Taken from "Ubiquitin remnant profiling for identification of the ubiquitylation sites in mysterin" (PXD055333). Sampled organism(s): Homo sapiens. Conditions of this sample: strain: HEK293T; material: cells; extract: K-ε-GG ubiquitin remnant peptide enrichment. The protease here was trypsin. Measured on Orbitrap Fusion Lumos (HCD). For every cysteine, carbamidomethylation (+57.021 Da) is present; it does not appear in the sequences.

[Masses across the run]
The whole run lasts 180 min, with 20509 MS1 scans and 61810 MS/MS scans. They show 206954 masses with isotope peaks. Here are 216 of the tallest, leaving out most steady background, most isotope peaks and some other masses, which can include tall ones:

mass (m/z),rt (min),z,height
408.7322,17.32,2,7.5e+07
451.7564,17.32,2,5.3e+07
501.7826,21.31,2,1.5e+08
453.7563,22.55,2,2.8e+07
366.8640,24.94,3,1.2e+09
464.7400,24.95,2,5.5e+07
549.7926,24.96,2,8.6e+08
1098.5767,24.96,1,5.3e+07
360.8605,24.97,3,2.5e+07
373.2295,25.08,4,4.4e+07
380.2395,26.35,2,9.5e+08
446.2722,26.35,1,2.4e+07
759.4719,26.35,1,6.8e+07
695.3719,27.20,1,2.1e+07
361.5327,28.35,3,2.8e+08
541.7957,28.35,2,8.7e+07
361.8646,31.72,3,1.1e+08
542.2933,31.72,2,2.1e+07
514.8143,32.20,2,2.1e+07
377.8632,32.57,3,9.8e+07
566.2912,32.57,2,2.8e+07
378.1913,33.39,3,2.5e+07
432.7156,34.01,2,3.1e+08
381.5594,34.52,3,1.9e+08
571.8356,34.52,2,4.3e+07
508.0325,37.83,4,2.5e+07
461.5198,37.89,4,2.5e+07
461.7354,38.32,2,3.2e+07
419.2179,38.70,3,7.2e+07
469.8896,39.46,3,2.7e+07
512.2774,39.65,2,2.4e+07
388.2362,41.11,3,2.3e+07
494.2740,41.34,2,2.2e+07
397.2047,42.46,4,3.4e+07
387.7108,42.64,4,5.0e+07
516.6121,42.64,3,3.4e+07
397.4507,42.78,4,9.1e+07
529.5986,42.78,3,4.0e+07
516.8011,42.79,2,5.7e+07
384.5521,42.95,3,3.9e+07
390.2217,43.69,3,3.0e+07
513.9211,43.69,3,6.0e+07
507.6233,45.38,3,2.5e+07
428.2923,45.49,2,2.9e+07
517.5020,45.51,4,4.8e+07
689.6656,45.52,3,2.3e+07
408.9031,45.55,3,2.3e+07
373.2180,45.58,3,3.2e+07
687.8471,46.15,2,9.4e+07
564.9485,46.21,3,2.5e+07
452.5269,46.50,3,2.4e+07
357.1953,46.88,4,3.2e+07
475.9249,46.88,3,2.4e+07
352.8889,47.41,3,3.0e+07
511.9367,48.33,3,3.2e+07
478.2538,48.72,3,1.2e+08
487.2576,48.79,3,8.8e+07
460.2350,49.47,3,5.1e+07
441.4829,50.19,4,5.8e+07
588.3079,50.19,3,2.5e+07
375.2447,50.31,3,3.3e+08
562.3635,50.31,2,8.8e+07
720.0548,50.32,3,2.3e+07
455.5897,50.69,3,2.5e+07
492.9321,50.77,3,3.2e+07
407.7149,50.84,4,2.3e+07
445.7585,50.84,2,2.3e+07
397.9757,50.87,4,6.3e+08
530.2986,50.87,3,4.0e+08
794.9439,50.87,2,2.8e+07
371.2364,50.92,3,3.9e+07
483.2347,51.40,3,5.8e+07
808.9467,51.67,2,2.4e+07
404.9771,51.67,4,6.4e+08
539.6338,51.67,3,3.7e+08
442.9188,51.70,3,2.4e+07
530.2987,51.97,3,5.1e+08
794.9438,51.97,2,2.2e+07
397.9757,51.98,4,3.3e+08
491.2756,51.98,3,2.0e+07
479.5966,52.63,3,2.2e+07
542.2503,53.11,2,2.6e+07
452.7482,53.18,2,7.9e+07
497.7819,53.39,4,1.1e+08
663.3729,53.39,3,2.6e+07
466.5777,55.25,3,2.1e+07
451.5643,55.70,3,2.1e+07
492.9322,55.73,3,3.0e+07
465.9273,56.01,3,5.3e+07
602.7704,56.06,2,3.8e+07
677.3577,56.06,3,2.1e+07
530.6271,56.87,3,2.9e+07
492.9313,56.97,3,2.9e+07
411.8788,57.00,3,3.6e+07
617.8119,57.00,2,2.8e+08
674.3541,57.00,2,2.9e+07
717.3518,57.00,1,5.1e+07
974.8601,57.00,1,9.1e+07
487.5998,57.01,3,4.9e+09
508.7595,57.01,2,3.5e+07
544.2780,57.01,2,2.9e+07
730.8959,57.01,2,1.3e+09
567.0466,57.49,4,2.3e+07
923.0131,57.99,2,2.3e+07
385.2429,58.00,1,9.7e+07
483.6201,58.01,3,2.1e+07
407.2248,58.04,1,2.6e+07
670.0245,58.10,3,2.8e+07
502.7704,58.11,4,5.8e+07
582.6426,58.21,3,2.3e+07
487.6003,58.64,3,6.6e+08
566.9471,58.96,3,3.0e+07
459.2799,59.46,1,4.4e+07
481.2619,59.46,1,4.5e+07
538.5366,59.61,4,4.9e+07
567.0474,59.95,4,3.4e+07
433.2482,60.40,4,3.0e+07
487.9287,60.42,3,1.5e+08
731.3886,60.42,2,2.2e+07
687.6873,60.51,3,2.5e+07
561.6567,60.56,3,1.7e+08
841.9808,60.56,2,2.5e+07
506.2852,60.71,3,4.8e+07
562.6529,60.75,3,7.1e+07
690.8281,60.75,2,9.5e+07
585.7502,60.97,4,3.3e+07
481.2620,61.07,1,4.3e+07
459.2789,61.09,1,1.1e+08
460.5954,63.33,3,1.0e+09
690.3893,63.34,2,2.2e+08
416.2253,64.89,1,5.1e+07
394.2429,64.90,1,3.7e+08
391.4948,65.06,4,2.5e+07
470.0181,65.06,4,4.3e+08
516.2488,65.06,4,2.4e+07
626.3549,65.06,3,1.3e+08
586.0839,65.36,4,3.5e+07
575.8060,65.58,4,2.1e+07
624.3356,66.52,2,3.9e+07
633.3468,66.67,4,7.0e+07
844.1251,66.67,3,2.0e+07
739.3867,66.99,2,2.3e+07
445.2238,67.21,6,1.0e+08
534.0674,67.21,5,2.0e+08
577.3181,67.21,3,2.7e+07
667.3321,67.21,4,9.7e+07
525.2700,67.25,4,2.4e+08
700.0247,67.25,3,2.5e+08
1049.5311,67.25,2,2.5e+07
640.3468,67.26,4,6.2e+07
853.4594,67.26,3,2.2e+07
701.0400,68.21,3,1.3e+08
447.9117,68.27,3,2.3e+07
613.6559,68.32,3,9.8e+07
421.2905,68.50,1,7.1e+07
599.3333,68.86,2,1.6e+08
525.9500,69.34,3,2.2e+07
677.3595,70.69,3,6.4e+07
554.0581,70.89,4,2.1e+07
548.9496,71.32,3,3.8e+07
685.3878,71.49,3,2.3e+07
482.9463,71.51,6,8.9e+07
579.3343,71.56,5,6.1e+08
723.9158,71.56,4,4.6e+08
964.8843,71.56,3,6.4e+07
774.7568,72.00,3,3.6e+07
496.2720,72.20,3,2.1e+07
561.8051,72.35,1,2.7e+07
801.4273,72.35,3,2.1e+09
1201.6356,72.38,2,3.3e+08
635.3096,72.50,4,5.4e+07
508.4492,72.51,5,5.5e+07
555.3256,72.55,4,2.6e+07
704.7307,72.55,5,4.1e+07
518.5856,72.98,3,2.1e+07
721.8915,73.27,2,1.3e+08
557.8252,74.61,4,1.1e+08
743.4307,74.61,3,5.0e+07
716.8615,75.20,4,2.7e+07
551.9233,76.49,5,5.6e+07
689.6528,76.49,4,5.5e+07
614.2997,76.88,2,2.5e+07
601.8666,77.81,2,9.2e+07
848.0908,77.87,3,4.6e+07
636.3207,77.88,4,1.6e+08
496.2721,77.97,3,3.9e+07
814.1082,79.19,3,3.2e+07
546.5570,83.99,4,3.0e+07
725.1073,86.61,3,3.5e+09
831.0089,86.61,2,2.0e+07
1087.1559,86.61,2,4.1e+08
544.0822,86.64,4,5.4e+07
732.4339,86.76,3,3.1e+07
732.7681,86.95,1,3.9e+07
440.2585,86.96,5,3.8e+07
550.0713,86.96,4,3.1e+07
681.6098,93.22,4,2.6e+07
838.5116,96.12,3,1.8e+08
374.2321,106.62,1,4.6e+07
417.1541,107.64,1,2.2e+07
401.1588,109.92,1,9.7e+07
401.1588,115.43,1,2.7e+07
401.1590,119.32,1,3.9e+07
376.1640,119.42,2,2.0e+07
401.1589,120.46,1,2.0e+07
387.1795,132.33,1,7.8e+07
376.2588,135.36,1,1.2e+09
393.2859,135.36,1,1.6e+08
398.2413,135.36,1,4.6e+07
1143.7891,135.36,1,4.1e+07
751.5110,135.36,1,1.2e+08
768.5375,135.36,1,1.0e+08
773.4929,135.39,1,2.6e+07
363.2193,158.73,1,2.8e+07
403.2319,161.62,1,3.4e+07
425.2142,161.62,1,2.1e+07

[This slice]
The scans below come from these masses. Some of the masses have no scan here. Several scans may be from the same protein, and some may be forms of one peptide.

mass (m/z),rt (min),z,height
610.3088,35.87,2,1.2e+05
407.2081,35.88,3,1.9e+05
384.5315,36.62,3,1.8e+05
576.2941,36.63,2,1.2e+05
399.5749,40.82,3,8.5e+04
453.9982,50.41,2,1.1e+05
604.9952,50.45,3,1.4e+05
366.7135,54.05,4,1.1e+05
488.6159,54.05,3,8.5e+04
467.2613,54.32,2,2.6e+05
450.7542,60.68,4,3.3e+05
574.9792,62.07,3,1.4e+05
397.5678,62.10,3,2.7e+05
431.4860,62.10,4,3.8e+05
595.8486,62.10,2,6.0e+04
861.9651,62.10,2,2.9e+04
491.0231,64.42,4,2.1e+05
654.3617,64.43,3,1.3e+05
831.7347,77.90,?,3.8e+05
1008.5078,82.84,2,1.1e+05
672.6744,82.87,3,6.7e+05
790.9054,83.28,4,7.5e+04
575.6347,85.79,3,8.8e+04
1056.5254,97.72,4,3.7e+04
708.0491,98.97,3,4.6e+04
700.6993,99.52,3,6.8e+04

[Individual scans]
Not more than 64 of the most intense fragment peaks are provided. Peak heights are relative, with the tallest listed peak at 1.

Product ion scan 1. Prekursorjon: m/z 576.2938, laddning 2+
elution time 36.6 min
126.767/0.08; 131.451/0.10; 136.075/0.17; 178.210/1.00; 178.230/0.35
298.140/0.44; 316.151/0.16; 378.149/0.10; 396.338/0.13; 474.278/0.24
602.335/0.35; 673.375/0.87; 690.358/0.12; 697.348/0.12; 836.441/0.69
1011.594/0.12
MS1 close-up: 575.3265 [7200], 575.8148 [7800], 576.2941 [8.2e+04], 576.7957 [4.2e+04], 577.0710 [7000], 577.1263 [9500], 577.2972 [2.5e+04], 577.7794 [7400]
Top candidate: DSLYAQGK[+114.0429]R
Conf.: almost certain, 99%
From: Large ribosomal subunit protein eL42 (RPL36A, P83881)
Interpreted peaks: 474.28: y3 +GK[+114.0429]R | 602.34: y4 +Q | 673.38: y5 +A | 836.44: y6 +Y | 316.15: b3 +DSL | 298.14: b3-H2O | 136.08: imm Y

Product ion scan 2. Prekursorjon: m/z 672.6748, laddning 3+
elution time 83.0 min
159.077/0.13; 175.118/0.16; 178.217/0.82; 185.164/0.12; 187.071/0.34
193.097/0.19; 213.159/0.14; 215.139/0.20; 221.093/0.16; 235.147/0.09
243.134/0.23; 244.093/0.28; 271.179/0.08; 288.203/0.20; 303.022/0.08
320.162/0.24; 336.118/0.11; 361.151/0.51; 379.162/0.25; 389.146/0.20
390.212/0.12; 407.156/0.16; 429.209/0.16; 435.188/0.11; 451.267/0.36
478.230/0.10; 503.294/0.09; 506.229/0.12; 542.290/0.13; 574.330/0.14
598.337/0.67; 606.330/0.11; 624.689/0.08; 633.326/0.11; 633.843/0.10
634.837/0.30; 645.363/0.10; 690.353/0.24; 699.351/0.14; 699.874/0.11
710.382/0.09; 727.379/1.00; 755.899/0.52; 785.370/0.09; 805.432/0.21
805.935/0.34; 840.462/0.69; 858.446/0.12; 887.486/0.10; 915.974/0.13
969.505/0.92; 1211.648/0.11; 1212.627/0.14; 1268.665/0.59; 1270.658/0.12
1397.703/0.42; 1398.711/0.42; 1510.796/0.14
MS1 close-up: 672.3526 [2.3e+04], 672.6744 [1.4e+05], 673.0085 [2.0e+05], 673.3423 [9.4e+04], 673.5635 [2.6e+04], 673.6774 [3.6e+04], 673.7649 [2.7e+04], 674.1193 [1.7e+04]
Top candidate: ADGYVLEGK[+114.0429]ELEFYLR
Conf.: almost certain, 99%
From: Small ribosomal subunit protein eS8 (RPS8, P62241)
Interpreted peaks: 175.12: y1 +R | 288.20: y2 +L | 451.27: y3 +Y | 598.34: y4 +F | 727.38: y5 +E | 840.46: y6 +L | 969.51: y7 +E | 1211.65: y8 +K[+114.0429] | 606.33: y8++ | 1268.67: y9 +G | 634.84: y9++ | 1397.70: y10 +E | 699.35: y10++ | 1510.80: y11 +L | 755.90: y11++ | 805.43: y12++ +V | 187.07: b2 +AD | 244.09: b3 +G | 407.16: b4 +Y | 506.23: b5 +V | 271.18: y2-NH3 | 690.35: y10-H2O++ | 389.15: b4-H2O | 159.08: a2 | 379.16: a4 | 478.23: a5 | 185.16: int(VL-CO) | 193.10: int(GY-CO) | 213.16: int(VL) | 215.14: int(LE-CO) | 221.09: int(GY) | 243.13: int(LE) | 320.16: int(GYV) | 336.12: int(DGY) | 429.21: int(EGK[+114.0429]) | 435.19: int(DGYV) | 805.94: y12++ isotope | 1398.71: y10 isotope

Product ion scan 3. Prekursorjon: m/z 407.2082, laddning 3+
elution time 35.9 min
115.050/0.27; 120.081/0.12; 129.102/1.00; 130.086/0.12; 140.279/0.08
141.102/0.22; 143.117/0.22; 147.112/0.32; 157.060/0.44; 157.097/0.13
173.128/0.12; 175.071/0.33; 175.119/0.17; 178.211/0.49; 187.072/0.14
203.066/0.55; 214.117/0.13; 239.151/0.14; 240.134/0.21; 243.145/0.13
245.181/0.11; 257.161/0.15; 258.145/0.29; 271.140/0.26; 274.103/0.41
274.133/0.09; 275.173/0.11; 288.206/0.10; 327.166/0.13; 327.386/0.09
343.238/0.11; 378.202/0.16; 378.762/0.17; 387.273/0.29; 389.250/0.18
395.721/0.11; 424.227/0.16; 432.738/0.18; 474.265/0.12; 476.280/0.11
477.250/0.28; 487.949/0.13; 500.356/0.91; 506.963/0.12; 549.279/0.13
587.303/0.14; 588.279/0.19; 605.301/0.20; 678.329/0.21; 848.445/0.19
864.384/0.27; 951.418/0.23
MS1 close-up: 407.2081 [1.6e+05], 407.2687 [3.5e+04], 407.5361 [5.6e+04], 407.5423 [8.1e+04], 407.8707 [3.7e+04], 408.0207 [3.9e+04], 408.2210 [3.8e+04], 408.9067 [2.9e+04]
Top candidate: SDAVK[+114.0429]QAMQK
Conf.: almost certain, 99%
From: Condensin complex subunit 3 (NCAPG, Q9BPX3)
Interpreted peaks: 147.11: y1 +K | 275.17: y2 +Q | 477.25: y4 +AM | 605.30: y5 +Q | 424.23: y6++ +K[+114.0429] | 203.07: b2 +SD | 274.10: b3 +A | 129.10: y1-H2O | 130.09: y1-NH3 | 257.16: y2-H2O | 258.15: y2-NH3 | 588.28: y5-NH3 | 175.07: a2

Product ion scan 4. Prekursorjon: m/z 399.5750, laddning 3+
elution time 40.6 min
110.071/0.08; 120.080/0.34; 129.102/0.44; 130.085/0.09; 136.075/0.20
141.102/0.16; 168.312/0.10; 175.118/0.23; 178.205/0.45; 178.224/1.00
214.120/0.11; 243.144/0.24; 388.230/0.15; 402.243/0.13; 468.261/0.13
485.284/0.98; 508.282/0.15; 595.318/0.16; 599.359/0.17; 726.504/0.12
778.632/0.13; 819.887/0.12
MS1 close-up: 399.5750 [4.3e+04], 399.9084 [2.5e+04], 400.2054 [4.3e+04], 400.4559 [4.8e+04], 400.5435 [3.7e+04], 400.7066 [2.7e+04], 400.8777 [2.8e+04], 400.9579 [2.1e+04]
Top candidate: LKDK[+114.0429]IPNVR
Conf.: more likely than not, 70%
Other possibilities: none of these [less likely, 30%]
From: Condensin complex subunit 3 (NCAPG, Q9BPX3), if the peptide is right
Interpreted peaks: 175.12: y1 +R | 388.23: y3 +NV | 485.28: y4 +P | 243.14: y4++ | 599.36: b4 | 468.26: y4-NH3

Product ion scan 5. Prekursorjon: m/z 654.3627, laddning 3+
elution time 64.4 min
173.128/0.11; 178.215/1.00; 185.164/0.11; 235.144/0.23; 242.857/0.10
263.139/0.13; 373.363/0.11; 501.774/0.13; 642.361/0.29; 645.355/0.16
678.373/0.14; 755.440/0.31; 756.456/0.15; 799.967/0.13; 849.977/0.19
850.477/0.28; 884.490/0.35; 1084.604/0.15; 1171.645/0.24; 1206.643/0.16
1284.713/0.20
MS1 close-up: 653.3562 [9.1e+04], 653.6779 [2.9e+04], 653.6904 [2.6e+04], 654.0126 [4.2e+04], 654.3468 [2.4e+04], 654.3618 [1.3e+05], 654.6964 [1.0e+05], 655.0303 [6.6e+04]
Top candidate: VYTK[+114.0429]ALSSLELSSHLAK
Conf.: almost certain, 99%
From: Condensin complex subunit 3 (NCAPG, Q9BPX3)
Interpreted peaks: 642.36: y6 | 755.44: y7 +L | 884.49: y8 +E | 1084.60: y10 +SL | 1171.65: y11 +S | 1284.71: y12 +L | 678.37: y13++ +A | 849.98: y15++ +TK[+114.0429] | 263.14: b2 +VY | 1206.64: b10 | 235.14: a2 | 850.48: y15++ isotope

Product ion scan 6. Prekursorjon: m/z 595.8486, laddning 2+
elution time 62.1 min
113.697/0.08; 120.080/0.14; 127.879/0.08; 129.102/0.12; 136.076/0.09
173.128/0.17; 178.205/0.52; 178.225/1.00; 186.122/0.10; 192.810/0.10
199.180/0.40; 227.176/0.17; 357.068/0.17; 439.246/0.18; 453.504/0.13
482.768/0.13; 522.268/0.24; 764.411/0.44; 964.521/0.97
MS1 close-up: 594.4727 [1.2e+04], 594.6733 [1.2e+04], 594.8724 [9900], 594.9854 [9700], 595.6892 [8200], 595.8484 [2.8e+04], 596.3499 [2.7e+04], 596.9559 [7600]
Top candidate: LLSIK[+114.0429]EAFR
Conf.: almost certain, 99%
From: Condensin complex subunit 3 (NCAPG, Q9BPX3)
Interpreted peaks: 522.27: y4 | 764.41: y5 +K[+114.0429] | 439.25: y6++ +I | 964.52: y7 +S | 482.77: y7++ | 227.18: b2 +LL | 199.18: a2 | 120.08: imm F

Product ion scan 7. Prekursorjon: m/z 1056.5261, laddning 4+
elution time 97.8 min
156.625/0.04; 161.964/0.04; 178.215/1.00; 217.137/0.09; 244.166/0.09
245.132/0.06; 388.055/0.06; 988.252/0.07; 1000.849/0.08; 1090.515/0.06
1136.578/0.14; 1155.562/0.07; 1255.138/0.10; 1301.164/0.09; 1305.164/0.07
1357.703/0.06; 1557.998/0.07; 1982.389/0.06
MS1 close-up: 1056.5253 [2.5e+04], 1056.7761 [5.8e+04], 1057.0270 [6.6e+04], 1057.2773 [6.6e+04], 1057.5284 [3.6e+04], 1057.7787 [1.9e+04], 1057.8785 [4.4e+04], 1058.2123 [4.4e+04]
Top candidate: MLLADQGQSWKEEVVTVETWQEGSLK[+114.0429]ASCLYGQLPK
Conf.: about even, 40%
Other possibilities: MLLADQGQSWK[+114.0429]EEVVTVETWQEGSLKASCLYGQLPK [less likely, 20%]; none of these [about even, 40%]
The site of the modification is ambiguous.
From: Glutathione S-transferase P (GSTP1, P09211), if the peptide is right
Interpreted peaks (best match): 244.17: y2 +PK | 1136.58: y10 | 1255.14: y21++ | 245.13: b2 +ML | 217.14: a2

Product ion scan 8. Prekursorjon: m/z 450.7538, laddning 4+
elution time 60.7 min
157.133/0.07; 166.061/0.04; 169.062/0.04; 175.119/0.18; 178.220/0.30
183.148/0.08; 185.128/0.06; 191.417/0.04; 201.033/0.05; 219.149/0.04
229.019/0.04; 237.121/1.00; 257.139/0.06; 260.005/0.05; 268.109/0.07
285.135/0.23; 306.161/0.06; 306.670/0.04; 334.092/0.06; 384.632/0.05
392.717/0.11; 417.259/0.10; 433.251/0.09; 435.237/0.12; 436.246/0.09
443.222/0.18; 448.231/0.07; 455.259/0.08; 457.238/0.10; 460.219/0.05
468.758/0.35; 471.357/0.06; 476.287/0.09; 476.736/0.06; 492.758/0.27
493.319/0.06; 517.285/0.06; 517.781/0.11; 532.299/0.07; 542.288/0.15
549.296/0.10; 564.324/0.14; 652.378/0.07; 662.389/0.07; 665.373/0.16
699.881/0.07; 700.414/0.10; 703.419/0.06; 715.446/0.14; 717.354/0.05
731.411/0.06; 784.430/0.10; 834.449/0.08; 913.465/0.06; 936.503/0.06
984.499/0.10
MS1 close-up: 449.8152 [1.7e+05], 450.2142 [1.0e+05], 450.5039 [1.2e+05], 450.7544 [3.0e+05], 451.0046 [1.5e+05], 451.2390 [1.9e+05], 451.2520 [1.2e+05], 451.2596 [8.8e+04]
Top candidate: KLAYQVLAEK[+114.0429]VHMR
Conf.: almost certain, 99%
From: Condensin complex subunit 3 (NCAPG, Q9BPX3)
Interpreted peaks: 175.12: y1 +R | 306.16: y2 +M | 443.22: y3 +H | 542.29: y4 +V | 784.43: y5 +K[+114.0429] | 392.72: y5++ | 913.47: y6 +E | 457.24: y6++ | 984.50: y7 +A | 492.76: y7++ | 549.30: y8++ +L | 476.29: b4 | 703.42: b6 +QV | 448.23: y6-H2O++

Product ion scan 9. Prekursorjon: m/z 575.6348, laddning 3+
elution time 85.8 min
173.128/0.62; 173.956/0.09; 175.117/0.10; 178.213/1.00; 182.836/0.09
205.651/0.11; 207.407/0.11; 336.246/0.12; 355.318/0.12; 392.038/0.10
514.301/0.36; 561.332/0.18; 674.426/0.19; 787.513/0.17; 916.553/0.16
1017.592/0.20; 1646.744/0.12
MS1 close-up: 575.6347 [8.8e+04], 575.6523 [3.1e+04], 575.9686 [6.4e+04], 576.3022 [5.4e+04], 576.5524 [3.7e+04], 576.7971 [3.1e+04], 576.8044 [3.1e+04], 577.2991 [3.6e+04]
Top candidate: SIMDNFTEIIK[+114.0429]TAK
Conf.: highly likely, 85%
Other possibilities: none of these [less likely, 15%]
From: Mediator of RNA polymerase II transcription subunit 22 (MED22, Q15528)
Interpreted peaks: 561.33: y4 | 674.43: y5 +I | 787.51: y6 +I | 916.55: y7 +E | 1017.59: y8 +T | 173.13: a2

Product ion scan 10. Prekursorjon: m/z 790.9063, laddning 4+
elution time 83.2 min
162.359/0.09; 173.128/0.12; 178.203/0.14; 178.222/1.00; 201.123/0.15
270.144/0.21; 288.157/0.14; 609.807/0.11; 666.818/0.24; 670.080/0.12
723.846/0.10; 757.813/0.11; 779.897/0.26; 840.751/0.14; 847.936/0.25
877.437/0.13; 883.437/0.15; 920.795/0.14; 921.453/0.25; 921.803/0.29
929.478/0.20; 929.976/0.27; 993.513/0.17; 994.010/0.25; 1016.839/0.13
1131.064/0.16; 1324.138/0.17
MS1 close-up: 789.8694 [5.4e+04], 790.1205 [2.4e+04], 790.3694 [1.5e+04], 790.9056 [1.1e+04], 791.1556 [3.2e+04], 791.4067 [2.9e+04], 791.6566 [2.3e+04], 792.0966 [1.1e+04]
Top candidate: ISSLLEEQFQQGK[+114.0429]LLACIASRPGQCGR
Conf.: highly likely, 90%
From: Small ribosomal subunit protein eS8 (RPS8, P62241)
Interpreted peaks: 666.82: y12++ | 779.90: y14++ +LL | 929.48: y16++ +GK[+114.0429] | 993.51: y17++ +Q | 1131.06: y19++ +FQ | 1324.14: y22++ +EEQ | 920.80: y23+++ +L | 201.12: b2 +IS | 288.16: b3 +S | 270.14: b3-H2O | 883.44: b8-NH3 | 173.13: a2 | 929.98: y16++ isotope | 994.01: y17++ isotope

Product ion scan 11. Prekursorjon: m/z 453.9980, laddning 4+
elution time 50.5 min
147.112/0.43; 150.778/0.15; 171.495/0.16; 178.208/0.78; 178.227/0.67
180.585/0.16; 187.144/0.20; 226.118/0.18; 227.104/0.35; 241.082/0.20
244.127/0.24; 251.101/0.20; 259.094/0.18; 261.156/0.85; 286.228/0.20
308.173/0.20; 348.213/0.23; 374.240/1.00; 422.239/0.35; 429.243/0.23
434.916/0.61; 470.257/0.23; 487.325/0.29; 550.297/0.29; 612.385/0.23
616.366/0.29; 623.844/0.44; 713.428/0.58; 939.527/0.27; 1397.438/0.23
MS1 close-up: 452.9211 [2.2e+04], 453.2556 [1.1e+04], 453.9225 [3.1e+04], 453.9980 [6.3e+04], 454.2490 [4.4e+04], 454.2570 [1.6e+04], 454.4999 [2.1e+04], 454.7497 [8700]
Top candidate: KGAK[+114.0429]LTPEEEEILNK
Conf.: more likely than not, 70%
Other possibilities: K[+114.0429]GAKLTPEEEEILNK [less likely, 25%]
The site of the modification is ambiguous.
From: Small ribosomal subunit protein eS8 (RPS8, P62241)
Interpreted peaks (best match): 147.11: y1 +K | 261.16: y2 +N | 374.24: y3 +L | 487.33: y4 +I | 616.37: y5 +E | 612.39: b5 | 713.43: b6 +T | 939.53: b8 +PE | 244.13: y2-NH3 | 348.21: b6-H2O++ | 227.10: int(PE) | 241.08: int(EE-H2O) | 259.09: int(EE)

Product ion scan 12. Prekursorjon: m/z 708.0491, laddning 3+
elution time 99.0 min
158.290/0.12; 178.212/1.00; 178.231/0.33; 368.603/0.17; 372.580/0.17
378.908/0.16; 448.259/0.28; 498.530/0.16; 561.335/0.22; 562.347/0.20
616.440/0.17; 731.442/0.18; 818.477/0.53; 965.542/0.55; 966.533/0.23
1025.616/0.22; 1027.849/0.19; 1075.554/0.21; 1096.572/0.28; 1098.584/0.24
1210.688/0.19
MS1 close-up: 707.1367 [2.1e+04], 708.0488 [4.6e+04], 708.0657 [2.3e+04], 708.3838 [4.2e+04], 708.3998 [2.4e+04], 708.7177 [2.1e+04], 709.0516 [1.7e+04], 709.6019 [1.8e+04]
Top candidate: TGAAEGLAK[+114.0429]LMFSGLLVSSR
Conf.: highly likely, 90%
From: Condensin complex subunit 3 (NCAPG, Q9BPX3)
Interpreted peaks: 448.26: y4 | 561.34: y5 +L | 731.44: y7 +GL | 818.48: y8 +S | 965.54: y9 +F | 1096.57: y10 +M

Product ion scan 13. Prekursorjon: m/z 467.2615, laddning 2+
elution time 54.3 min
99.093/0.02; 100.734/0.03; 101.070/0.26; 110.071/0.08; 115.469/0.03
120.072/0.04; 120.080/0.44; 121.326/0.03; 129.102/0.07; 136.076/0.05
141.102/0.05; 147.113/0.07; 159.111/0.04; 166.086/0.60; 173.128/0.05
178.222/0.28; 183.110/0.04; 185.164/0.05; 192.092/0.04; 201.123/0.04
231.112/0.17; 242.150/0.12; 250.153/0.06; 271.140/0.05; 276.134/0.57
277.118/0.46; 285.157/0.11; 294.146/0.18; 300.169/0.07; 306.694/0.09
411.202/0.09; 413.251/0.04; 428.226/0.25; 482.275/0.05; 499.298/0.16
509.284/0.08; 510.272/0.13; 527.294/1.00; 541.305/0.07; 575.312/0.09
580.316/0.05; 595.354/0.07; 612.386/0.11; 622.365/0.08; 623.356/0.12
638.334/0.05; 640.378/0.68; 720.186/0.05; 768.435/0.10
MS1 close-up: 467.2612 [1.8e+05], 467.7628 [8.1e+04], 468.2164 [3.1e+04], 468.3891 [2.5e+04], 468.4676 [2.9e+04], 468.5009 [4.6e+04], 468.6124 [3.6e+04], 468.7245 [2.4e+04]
Top candidate: K[+114.0429]GQVIQF
Conf.: almost certain, 99%
From: Large ribosomal subunit protein eL42 (RPL36A, P83881) (or a close relative)
Interpreted peaks: 166.09: y1 +F | 294.15: y2 +Q | 300.17: b2 +K[+114.0429]G | 428.23: b3 +Q | 527.29: b4 +V | 640.38: b5 +I | 768.44: b6 +Q | 276.13: y2-H2O | 277.12: y2-NH3 | 411.20: b3-NH3 | 509.28: b4-H2O | 510.27: b4-NH3 | 622.37: b5-H2O | 623.36: b5-NH3 | 499.30: a4 | 612.39: a5 | 242.15: int(IQ) | 285.16: int(GQV) | 101.07: imm Q | 120.08: imm F

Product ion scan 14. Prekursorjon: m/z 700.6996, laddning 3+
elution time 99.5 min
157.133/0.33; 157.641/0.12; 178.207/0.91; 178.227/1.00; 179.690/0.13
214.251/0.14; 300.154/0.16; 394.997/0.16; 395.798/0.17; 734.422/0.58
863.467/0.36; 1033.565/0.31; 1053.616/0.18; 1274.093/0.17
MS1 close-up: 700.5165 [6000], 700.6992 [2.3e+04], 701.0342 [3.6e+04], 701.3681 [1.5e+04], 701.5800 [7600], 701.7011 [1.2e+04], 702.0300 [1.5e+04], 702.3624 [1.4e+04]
Top candidate: AIFDQLMTFGIEPFK[+114.0429]TK
Conf.: about even, 50%
Other possibilities: AIFDQLMTFGIEPFKTK[+114.0429] [less likely, 5%]; none of these [about even, 45%]
The site of the modification is ambiguous.
From: Condensin complex subunit 3 (NCAPG, Q9BPX3), if the peptide is right
Interpreted peaks (best match): 734.42: y5 | 863.47: y6 +E | 1033.57: y8 +GI | 157.13: a2 | 300.15: int(GIE)

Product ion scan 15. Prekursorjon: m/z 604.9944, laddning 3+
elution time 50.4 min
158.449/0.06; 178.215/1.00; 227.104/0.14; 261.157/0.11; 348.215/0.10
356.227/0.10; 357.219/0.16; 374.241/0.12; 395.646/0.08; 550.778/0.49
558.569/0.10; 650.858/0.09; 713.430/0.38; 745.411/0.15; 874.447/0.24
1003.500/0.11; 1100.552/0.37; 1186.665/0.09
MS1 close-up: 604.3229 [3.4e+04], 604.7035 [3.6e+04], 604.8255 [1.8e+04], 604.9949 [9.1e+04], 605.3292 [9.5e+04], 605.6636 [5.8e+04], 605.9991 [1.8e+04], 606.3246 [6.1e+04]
Top candidate: KGAK[+114.0429]LTPEEEEILNK
Conf.: about even, 50%
Other possibilities: K[+114.0429]GAKLTPEEEEILNK [about even, 40%]
The site of the modification is ambiguous.
From: Small ribosomal subunit protein eS8 (RPS8, P62241)
Interpreted peaks (best match): 261.16: y2 +NK | 374.24: y3 +L | 745.41: y6 +EEI | 874.45: y7 +E | 1003.50: y8 +E | 1100.55: y9 +P | 550.78: y9++ | 713.43: b6 | 357.22: b6++ | 348.22: b6-H2O++ | 227.10: int(PE)

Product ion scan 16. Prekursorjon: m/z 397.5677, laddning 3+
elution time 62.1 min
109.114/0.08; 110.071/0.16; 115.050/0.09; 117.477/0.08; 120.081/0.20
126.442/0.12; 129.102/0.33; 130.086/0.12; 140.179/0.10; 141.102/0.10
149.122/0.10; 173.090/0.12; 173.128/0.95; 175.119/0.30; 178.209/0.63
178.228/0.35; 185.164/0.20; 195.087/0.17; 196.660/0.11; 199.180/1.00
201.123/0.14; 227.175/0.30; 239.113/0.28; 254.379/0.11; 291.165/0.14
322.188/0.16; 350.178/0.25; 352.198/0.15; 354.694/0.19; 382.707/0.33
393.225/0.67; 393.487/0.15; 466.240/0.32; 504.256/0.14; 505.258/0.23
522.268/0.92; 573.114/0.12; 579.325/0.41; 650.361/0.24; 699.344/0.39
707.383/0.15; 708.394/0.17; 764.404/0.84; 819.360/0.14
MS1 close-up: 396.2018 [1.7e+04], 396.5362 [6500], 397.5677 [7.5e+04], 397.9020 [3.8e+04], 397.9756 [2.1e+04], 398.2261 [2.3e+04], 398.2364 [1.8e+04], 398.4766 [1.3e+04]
The same neutral mass as scan 6, in a different charge state and at about the same time. Recurring here: scan 6's b2, y4 and y5.
Top candidate: LLSIK[+114.0429]EAFR
Conf.: almost certain, 99%
From: Condensin complex subunit 3 (NCAPG, Q9BPX3)
Interpreted peaks: 175.12: y1 +R | 322.19: y2 +F | 393.23: y3 +A | 522.27: y4 +E | 764.40: y5 +K[+114.0429] | 382.71: y5++ | 227.18: b2 +LL | 504.26: y4-H2O | 199.18: a2 | 120.08: imm F

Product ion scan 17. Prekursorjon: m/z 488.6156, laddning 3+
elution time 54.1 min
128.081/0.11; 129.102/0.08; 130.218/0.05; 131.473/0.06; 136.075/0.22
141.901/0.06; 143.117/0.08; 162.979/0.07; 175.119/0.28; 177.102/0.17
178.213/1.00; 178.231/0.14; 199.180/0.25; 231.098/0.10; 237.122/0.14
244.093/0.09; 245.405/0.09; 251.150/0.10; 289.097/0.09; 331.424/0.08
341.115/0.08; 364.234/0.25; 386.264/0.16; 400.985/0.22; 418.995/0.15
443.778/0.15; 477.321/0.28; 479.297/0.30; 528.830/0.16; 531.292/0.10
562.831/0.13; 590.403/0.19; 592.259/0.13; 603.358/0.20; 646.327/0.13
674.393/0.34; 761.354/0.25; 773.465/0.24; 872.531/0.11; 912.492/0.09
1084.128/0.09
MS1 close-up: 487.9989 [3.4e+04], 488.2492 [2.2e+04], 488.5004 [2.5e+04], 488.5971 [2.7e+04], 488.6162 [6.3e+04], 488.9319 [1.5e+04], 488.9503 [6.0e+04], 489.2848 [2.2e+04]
Top candidate: LLHIIIDDNK[+114.0429]R
Conf.: almost certain, 99%
From: Condensin complex subunit 3 (NCAPG, Q9BPX3)
Interpreted peaks: 175.12: y1 +R | 646.33: y4 +DNK[+114.0429] | 761.35: y5 +D | 364.23: b3 +LLH | 477.32: b4 +I | 590.40: b5 +I | 199.18: a2

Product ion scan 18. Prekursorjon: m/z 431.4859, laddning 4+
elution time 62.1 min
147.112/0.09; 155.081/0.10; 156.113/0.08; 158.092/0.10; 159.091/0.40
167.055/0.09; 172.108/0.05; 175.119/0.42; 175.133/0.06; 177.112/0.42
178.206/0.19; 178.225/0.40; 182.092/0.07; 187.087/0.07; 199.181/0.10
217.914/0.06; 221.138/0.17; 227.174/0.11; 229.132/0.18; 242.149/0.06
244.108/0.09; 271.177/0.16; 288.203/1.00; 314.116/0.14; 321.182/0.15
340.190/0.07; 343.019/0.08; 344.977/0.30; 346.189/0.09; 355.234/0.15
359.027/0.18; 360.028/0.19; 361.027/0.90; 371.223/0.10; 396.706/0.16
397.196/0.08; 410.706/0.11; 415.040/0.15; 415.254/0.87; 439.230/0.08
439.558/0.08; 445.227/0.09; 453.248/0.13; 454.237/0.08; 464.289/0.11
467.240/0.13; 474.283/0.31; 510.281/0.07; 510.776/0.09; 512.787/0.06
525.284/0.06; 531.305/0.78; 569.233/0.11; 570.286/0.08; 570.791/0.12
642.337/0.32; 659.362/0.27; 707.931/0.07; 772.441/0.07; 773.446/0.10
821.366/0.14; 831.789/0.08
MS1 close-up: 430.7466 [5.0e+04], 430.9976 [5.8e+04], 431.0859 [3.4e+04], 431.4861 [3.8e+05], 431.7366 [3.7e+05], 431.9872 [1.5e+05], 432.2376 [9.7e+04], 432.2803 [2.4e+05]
Top candidate: QAMQK[+114.0429]HLLQGWLR
Conf.: almost certain, 99%
From: Condensin complex subunit 3 (NCAPG, Q9BPX3)
Interpreted peaks: 175.12: y1 +R | 288.20: y2 +L | 474.28: y3 +W | 531.31: y4 +G | 659.36: y5 +Q | 772.44: y6 +L | 158.09: y1-NH3 | 271.18: y2-NH3 | 229.13: y3-NH3++ | 642.34: y5-NH3 | 182.09: b2-H2O | 314.12: b3-NH3 | 821.37: b6-NH3 | 467.24: b7-H2O++ | 172.11: a2 | 355.23: int(LLQ) | 159.09: imm W

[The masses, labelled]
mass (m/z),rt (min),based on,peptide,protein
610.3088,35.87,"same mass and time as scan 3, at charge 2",SDAVK[+114.0429]QAMQK,NCAPG
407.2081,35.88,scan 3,SDAVK[+114.0429]QAMQK,NCAPG
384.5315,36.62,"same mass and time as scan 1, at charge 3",DSLYAQGK[+114.0429]R,RPL36A
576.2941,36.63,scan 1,DSLYAQGK[+114.0429]R,RPL36A
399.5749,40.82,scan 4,LKDK[+114.0429]IPNVR (uncertain),"NCAPG, if the peptide is right"
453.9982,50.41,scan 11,KGAK[+114.0429]LTPEEEEILNK (site uncertain),RPS8
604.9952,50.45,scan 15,KGAK[+114.0429]LTPEEEEILNK (site uncertain),RPS8
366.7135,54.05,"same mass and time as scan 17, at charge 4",LLHIIIDDNK[+114.0429]R,NCAPG
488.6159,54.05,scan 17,LLHIIIDDNK[+114.0429]R,NCAPG
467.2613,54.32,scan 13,K[+114.0429]GQVIQF,RPL36A (or a close relative)
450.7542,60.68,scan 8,KLAYQVLAEK[+114.0429]VHMR,NCAPG
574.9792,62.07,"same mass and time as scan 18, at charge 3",QAMQK[+114.0429]HLLQGWLR,NCAPG
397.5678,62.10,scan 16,LLSIK[+114.0429]EAFR,NCAPG
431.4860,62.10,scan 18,QAMQK[+114.0429]HLLQGWLR,NCAPG
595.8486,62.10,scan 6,LLSIK[+114.0429]EAFR,NCAPG
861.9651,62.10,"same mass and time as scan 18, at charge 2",QAMQK[+114.0429]HLLQGWLR,NCAPG
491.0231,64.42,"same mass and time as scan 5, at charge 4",VYTK[+114.0429]ALSSLELSSHLAK,NCAPG
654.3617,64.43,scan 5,VYTK[+114.0429]ALSSLELSSHLAK,NCAPG
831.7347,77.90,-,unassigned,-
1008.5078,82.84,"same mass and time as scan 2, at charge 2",ADGYVLEGK[+114.0429]ELEFYLR,RPS8
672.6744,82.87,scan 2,ADGYVLEGK[+114.0429]ELEFYLR,RPS8
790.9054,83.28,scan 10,ISSLLEEQFQQGK[+114.0429]LLACIASRPGQCGR,RPS8
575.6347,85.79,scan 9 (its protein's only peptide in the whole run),SIMDNFTEIIK[+114.0429]TAK,MED22 (rests on one peptide)
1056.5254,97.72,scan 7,MLLADQGQSWKEEVVTVETWQEGSLK[+114.0429]ASCLYGQLPK (only a guess),"GSTP1, if the peptide is right"
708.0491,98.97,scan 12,TGAAEGLAK[+114.0429]LMFSGLLVSSR,NCAPG
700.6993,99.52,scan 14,AIFDQLMTFGIEPFK[+114.0429]TK (uncertain),"NCAPG, if the peptide is right"

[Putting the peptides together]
- Scans 1 and 13: 2 peptides of Large ribosomal subunit protein eL42 (RPL36A, P83881). These scans cover residues 31-39 and 100-106 of its 106 residues. 1 of the peptides could also come from a close relative.
- Scans 2, 10, 11 and 15: 3 peptides of Small ribosomal subunit protein eS8 (RPS8, P62241). These scans cover residues 125-139 and 158-200 of its 208 residues.
- Scans 3, 5, 6, 8, 12, 16, 17 and 18: 7 peptides of Condensin complex subunit 3 (NCAPG, Q9BPX3). These scans cover residues 7-15, 226-239, 258-275, 448-458, 709-728 and 849-865 of its 1015 residues. Scans 4 and 14 may belong here too.